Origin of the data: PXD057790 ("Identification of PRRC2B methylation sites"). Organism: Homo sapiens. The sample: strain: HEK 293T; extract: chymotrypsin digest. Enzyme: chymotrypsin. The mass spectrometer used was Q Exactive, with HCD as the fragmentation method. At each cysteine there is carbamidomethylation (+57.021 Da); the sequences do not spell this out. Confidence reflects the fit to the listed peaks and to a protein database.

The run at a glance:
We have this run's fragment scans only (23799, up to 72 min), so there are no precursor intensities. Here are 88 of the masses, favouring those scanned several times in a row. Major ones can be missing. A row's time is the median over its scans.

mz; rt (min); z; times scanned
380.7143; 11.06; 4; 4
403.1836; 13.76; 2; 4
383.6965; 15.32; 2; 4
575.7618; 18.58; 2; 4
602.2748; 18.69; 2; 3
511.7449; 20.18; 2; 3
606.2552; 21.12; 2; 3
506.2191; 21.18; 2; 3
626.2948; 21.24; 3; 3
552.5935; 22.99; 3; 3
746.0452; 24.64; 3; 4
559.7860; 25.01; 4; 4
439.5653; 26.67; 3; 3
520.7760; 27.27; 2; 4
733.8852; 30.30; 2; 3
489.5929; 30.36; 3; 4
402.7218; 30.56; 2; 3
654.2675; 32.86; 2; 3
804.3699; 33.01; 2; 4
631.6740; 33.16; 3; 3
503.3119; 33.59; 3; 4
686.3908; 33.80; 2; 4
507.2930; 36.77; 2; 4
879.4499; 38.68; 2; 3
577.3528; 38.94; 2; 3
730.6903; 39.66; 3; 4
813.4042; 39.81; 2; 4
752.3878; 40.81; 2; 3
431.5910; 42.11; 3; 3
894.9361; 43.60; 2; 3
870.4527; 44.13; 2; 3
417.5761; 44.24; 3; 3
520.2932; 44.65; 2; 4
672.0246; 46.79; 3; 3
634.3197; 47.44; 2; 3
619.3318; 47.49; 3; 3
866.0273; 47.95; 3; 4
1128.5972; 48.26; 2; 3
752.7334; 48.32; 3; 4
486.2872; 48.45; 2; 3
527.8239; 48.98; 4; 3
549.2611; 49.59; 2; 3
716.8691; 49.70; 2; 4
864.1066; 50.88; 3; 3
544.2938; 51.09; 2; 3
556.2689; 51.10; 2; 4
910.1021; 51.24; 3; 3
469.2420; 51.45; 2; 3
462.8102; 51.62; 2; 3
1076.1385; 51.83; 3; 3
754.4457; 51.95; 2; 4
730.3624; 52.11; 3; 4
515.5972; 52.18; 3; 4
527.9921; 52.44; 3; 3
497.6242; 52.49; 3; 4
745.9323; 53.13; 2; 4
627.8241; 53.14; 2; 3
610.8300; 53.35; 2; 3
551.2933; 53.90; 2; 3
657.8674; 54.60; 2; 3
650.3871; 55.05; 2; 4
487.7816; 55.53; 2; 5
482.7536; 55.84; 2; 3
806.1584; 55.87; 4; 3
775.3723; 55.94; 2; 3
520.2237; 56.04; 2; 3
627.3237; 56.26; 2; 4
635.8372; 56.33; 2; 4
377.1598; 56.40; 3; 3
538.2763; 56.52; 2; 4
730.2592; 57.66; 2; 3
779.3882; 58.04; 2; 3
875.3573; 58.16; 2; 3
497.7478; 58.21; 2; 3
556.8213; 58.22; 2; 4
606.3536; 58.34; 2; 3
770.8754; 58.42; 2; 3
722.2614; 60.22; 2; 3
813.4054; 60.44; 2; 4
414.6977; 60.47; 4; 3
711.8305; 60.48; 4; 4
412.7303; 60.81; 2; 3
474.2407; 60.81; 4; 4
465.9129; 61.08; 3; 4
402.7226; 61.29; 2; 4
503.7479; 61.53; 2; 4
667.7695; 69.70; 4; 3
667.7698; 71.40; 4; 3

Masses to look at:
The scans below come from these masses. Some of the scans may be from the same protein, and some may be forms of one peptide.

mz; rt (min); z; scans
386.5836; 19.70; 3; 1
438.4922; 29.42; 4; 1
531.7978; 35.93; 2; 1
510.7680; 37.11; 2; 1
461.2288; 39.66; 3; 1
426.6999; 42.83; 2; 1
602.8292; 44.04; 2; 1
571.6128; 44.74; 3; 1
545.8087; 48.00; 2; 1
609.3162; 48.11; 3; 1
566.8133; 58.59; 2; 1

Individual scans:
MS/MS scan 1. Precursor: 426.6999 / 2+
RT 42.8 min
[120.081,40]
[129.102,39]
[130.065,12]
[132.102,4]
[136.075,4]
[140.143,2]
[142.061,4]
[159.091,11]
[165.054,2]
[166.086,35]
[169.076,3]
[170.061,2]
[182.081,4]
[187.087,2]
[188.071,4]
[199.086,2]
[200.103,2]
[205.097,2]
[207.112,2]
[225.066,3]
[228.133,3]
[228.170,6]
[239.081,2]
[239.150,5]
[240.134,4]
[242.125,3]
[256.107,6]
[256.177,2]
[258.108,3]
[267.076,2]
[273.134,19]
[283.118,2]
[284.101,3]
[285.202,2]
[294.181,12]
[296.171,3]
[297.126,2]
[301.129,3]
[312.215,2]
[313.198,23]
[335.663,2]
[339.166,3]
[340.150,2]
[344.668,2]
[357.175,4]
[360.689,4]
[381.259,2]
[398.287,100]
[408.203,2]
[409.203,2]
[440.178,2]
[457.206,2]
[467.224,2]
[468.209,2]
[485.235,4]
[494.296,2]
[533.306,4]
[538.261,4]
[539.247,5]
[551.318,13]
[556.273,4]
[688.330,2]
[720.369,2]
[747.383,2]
Assignments: imm(F) (120.081); y1 (166.086); b5-NH3 (539.247); b5-H2O (538.261); b5 (556.273); b3 (357.175); b4 (485.235); b2 (258.108); b3-H2O (339.166); b4-NH3 (468.209); b3-NH3 (340.150); b4-H2O (467.224); y2 (297.126)
Peptide call: QEVQAMF
Confidence: good

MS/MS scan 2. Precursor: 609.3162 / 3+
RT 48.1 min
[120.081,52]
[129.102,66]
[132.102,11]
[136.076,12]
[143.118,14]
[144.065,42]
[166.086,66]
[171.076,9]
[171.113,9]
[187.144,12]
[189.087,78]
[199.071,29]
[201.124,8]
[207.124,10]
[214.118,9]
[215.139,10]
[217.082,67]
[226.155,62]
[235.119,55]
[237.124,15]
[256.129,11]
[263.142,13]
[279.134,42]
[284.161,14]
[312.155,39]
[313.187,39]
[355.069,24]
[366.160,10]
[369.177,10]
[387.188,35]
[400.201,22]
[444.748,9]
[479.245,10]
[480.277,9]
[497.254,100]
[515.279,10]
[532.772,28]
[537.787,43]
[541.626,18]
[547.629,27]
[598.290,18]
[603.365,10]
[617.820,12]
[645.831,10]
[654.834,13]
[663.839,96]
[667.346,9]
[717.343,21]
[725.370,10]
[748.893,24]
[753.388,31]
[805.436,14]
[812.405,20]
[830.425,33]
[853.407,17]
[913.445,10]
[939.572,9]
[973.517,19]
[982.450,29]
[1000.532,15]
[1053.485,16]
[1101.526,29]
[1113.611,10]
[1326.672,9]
Assignments: y4 (497.254); y12++ (663.839); a2 (189.087); b2 (217.082); b3-H2O (312.155); int(PKS) (313.187); b4 (387.188); y10 (1101.526); b2-H2O (199.071); y14++ (748.893); y3 (400.201); y7 (812.405); y15++ (805.436); y12-H2O++ (654.834); y2 (263.142); y1 (132.102); y8 (913.445); int(PKSTT) (515.279); b4-H2O (369.177); y6 (725.370); y4-H2O (479.245); int(PHM) (366.160); y12 (1326.672)
Peptide call: DTLGIPKSTTSDIPHML
Confidence: firm
Looks chimeric with: KLDYFGEEAF (2+, m/z 609.79): y1 (166.086); y2 (237.124); b5 (667.346); b7 (853.407); b8 (982.450); b9 (1053.485)

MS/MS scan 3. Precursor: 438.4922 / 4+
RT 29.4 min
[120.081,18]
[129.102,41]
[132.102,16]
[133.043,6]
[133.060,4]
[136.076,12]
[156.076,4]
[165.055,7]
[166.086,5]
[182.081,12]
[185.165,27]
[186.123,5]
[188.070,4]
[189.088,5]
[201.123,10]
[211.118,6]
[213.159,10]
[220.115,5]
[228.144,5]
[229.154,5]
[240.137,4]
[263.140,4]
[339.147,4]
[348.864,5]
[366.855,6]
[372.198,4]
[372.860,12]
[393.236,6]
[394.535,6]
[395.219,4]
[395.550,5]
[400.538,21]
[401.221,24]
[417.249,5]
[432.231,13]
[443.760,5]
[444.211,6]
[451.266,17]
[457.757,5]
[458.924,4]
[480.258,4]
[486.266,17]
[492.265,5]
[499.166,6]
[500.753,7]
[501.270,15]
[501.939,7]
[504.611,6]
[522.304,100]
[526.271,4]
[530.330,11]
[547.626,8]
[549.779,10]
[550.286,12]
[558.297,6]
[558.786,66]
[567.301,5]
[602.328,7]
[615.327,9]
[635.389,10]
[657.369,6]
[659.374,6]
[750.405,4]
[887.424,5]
Assignments: y4 (522.304); b10++ (558.786); b13+++ (486.266); y3 (451.266); b9++ (501.270); imm(Y) (136.076); y1 (182.081); b10+++ (372.860); y5 (635.389); b10-H2O++ (549.779); b11++ (615.327); b5 (558.297); b7++ (393.236); b6 (657.369); b9-H2O++ (492.265); int(RA) (228.144); b8++ (443.760)
Peptide call: SDRAKVKTDDIARIY
Confidence: firm

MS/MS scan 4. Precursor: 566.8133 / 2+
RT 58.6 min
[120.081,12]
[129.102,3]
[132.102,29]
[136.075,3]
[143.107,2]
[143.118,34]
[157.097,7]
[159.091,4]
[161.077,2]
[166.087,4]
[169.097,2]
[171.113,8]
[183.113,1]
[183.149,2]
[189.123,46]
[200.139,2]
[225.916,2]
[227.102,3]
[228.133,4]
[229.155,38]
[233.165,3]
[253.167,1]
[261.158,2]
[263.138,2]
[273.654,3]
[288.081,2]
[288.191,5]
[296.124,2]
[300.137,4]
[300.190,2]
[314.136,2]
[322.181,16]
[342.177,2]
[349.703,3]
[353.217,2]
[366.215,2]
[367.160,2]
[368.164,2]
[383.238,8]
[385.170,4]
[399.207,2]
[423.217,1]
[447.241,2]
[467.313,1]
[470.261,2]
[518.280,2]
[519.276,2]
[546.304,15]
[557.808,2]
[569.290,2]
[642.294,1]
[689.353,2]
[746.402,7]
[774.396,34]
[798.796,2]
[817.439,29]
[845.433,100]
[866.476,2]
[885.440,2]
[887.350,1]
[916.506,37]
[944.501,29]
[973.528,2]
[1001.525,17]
Assignments: b7 (845.433); y2 (189.123); a8 (916.506); b6 (774.396); b8 (944.501); a7 (817.439); y1 (132.102); b9 (1001.525); b5++ (322.181); b4 (546.304); y2-H2O (171.113); b3 (383.238); int(VG) (157.097); a6 (746.402); y3 (288.191); int(AVG) (228.133); int(PMA) (300.137); int(VG-CO) (129.102); imm(Y) (136.075); a9 (973.528); p-H2O++ (557.808); int(PMAV) (399.207); b3-NH3 (366.215); b7++ (423.217)
Peptide call: [Acetyl]-ALRYPMAVGL
Confidence: firm

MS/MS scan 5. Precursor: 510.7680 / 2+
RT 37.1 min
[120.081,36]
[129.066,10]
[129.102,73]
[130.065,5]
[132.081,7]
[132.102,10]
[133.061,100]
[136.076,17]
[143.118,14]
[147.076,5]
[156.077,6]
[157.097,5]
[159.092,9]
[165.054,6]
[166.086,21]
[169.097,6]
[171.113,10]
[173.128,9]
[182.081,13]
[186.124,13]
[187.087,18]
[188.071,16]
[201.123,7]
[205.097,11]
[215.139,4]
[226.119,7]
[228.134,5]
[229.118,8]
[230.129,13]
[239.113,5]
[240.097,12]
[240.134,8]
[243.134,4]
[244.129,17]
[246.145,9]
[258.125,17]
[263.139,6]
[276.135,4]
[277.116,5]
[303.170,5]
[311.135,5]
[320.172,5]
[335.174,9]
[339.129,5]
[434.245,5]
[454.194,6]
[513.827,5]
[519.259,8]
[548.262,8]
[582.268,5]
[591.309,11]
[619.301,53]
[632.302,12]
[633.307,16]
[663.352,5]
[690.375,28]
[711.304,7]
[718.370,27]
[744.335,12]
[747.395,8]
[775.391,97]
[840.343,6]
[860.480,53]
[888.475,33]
Assignments: y1 (133.061); b7 (775.391); a8 (860.480); b5 (619.301); b8 (888.475); a6 (690.375); b6 (718.370); imm(Y) (136.076); a5 (591.309); y2 (246.145); y2-NH3 (229.118); b4 (548.262); a7 (747.395); y2-H2O (228.134); b2 (320.172); y3 (303.170)
Peptide call: RYPMAVGLN
Confidence: firm

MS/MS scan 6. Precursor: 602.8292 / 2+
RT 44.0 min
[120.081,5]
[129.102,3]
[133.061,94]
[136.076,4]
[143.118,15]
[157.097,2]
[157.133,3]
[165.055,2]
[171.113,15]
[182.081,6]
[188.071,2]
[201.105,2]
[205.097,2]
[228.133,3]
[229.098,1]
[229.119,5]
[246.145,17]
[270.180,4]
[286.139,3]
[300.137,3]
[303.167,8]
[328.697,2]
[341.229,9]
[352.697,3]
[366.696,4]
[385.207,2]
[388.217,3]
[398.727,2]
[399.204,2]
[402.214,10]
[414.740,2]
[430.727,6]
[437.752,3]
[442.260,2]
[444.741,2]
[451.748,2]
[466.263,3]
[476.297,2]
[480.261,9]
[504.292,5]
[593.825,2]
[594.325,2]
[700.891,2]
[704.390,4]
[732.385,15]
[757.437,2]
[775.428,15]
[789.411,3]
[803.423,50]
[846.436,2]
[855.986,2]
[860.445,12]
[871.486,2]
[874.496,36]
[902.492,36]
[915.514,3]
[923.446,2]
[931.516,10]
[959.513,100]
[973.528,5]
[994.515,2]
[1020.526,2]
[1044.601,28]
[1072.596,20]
Compared with scan 5, this peptide measures about 184.12 Da heavier. Shared peaks include scan 5's y1, y2 and y3. Moved by the same mass: that scan's b2 to 504.292 (b4 here), b4 to 732.385 (b6 here), b5 to 803.423 (b7 here), b6 to 902.492 (b8 here), b7 to 959.513 (b9 here).
Assignments: b9 (959.513); y1 (133.061); b7 (803.423); b8 (902.492); a8 (874.496); a10 (1044.601); b10 (1072.596); y2 (246.145); b6 (732.385); int(AV) (171.113); int(AV-CO) (143.118); a7 (775.428); a9 (931.516); b7++ (402.214); b3 (341.229); b9++ (480.261); y3 (303.167); b4 (504.292); y2-NH3 (229.119); imm(Y) (136.076); a6 (704.390); int(VGL) (270.180); b6++ (366.696); int(VG-CO) (129.102); y3-NH3 (286.139); y2-H2O (228.133); a2 (157.133); int(PMA) (300.137); int(VG) (157.097); y9 (1020.526); b8++ (451.748); y4-NH3 (385.207); a4 (476.297); int(PMAV) (399.204); p-H2O++ M+1 (594.325); p-H2O++ (593.825); int(PM-CO) (201.105); int(PM) (229.098)
Peptide call: ALRYPMAVGLN
Confidence: firm

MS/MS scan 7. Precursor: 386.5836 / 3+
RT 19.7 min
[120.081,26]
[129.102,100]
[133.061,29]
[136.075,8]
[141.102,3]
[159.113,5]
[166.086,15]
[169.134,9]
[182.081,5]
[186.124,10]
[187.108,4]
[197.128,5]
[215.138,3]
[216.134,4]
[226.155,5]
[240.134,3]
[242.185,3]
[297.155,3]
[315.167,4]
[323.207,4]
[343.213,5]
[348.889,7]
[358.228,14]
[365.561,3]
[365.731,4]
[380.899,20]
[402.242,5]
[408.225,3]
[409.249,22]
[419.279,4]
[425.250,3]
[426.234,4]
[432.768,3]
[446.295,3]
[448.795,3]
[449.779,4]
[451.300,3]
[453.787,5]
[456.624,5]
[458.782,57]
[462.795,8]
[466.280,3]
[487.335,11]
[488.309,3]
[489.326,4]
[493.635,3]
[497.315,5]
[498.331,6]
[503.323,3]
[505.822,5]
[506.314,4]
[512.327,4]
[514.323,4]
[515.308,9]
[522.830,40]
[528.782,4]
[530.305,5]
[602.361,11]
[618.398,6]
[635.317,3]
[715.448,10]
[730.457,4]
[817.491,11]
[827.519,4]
Assignments: y8++ (458.782); y9++ (522.830); y7++ (409.249); y4 (487.335); y5 (602.361); y7 (817.491); y9+++ (348.889); y6++ (365.731); y6 (730.457); y8-H2O++ (449.779); b2 (242.185)
Peptide call: LKVSKDKRAL
Confidence: firm

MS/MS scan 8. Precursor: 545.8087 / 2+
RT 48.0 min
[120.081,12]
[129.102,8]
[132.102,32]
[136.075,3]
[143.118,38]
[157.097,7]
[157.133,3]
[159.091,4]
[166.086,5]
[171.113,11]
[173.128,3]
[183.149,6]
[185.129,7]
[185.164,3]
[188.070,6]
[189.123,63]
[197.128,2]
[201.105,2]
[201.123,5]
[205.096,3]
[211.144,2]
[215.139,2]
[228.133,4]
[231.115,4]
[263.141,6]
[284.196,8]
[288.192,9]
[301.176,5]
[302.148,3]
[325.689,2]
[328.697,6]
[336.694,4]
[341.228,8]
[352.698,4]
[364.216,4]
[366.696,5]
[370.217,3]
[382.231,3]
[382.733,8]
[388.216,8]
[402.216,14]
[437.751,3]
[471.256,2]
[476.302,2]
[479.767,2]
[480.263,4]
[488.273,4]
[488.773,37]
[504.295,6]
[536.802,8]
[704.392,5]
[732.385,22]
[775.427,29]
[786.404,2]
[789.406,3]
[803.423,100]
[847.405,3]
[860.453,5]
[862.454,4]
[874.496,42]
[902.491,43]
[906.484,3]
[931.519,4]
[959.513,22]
Relative to scan 4, the neutral mass is about 42.01 Da lighter. Shared peaks include that scan's y1, y2 and y3. Moved by the same mass, divided by the ion's charge: scan 4's b3 to 341.228, b4 to 504.295, b5++ to 301.176, b6 to 732.385, b7 to 803.423.
Assignments: b7 (803.423); y2 (189.123); b8 (902.491); a8 (874.496); y1 (132.102); a7 (775.427); b6 (732.385); b9 (959.513); b7++ (402.216); y2-H2O (171.113); y3 (288.192); int(VG-CO) (129.102); b3 (341.228); p-H2O++ (536.802); int(VG) (157.097); b2 (185.129); b4 (504.295); b5++ (301.176); a6 (704.392); b6++ (366.696); b9++ (480.263); a9 (931.519); int(AVG) (228.133); a2 (157.133); imm(Y) (136.075); y8 (906.484); b7-NH3 (786.404); b9-H2O++ (471.256)
Peptide call: ALRYPMAVGL
Confidence: firm

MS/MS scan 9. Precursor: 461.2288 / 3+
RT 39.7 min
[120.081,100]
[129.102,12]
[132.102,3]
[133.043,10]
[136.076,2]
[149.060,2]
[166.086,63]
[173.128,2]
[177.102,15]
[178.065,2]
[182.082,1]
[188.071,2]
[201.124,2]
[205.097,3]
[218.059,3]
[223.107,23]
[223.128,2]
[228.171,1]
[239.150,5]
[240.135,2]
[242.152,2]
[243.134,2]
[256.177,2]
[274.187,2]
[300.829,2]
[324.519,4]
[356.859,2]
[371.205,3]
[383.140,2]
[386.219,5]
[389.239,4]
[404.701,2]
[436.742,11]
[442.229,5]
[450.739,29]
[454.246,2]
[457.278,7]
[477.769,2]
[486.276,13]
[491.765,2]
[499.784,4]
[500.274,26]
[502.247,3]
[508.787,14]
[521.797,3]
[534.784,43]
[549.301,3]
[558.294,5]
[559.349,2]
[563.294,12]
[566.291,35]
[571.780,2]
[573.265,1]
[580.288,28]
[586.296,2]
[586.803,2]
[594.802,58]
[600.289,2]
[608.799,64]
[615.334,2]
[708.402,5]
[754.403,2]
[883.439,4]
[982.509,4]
Assignments: b2-NH3++ (120.081); b10++ (608.799); y1 (166.086); b7++ (450.739); b9++ (580.288); b8++ (500.274); y2 (223.107); b3-H2O++ (177.102); imm(C(cam)) (133.043); b6++ (386.219); b2-NH3 (239.150); b7-NH3++ (442.229); b7-NH3 (883.439); b8-NH3 (982.509); b3 (371.205); int(CG) (218.059); b4 (502.247); y2-H2O (205.097); b10-NH3++ (600.289); y3 (383.140); b5 (615.334); b2 (256.177); b9-NH3++ (571.780); b6-NH3 (754.403); b8-NH3++ (491.765)
Peptide call: VRDMIREVCGF
Confidence: firm

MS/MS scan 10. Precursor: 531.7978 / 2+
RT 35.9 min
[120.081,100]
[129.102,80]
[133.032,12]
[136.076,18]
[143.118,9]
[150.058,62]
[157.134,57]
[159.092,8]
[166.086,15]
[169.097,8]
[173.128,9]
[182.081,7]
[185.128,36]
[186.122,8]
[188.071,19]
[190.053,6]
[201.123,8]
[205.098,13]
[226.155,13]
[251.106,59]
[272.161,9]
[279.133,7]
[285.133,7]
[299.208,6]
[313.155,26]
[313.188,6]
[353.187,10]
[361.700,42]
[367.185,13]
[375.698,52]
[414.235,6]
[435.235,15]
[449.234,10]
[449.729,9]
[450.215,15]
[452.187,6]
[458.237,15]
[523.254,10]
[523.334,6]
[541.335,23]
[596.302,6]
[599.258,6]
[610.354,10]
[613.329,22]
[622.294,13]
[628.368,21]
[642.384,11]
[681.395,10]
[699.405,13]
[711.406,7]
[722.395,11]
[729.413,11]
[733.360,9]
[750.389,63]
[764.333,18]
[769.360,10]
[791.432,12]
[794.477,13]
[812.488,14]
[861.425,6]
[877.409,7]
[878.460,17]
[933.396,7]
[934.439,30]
Assignments: y1 (150.058); y2 (251.106); a2 (157.134); b2 (185.128); int(PKTTI) (541.335); y8 (878.460); b8 (812.488); b8-H2O (794.477); b7 (699.405); y7 (791.432); int(PKTTIT) (642.384); b7-H2O (681.395); b3 (272.161); int(SPK) (313.188); int(SPKT) (414.235)
Peptide call: ALSPKTTITM
Confidence: firm

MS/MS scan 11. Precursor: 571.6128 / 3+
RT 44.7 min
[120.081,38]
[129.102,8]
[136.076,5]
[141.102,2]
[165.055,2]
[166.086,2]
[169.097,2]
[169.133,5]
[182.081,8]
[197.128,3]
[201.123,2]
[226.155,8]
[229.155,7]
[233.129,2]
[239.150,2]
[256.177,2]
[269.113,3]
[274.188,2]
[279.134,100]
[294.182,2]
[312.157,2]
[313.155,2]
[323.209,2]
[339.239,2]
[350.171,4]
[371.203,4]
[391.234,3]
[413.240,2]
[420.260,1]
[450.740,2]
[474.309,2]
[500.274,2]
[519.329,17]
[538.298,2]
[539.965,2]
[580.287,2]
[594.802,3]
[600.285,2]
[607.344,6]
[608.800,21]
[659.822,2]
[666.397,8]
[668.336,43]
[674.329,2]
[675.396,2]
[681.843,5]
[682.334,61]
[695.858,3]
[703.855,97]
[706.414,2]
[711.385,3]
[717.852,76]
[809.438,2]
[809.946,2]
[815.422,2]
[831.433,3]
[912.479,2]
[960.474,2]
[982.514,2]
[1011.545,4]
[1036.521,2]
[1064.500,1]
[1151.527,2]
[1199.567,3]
Against scan 9, this peptide measures about 331.15 Da heavier. The peaks in common include scan 9's b2, b3, b7++, b8++, b9++ and b10++.
Assignments: y2 (279.134); b12++ (717.852); b11++ (682.334); b2-NH3++ (120.081); b10++ (608.800); y1 (182.081); imm(Y) (136.076); y3 (350.171); b3 (371.203); b10-NH3 (1199.567); b2-NH3 (239.150); b9++ (580.287); b7++ (450.740); b8-NH3 (982.514); int(AP) (169.097); b10-NH3++ (600.285); int(AP-CO) (141.102); b8++ (500.274); b2 (256.177)
Peptide call: VRDMIREVCGFAPY
Confidence: firm

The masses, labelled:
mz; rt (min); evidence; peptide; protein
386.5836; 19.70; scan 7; LKVSKDKRAL; RPL36
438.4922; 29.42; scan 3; SDRAKVKTDDIARIY; FAM98B
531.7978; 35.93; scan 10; ALSPKTTITM; FAM98B
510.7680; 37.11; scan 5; RYPMAVGLN; RPL36
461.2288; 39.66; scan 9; VRDMIREVCGF; RPL36
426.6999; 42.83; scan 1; QEVQAMF; FAM98B
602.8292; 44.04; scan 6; ALRYPMAVGLN; RPL36
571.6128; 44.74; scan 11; VRDMIREVCGFAPY; RPL36
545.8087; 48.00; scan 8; ALRYPMAVGL; RPL36
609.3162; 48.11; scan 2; DTLGIPKSTTSDIPHML; FAM98B
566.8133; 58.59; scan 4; [Acetyl]-ALRYPMAVGL; RPL36

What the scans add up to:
- Scans 1, 2, 3 and 10: 4 peptides of Protein FAM98B (FAM98B, Q52LJ0). These scans cover residues 148-171, 239-253 and 259-268 of its 433 residues.
- Scans 4, 5, 6, 7, 8, 9 and 11: 6 peptides of Large ribosomal subunit protein eL36 (RPL36, Q9Y3U8). These scans cover residues 2-12, 40-53 and 61-70 of its 105 residues.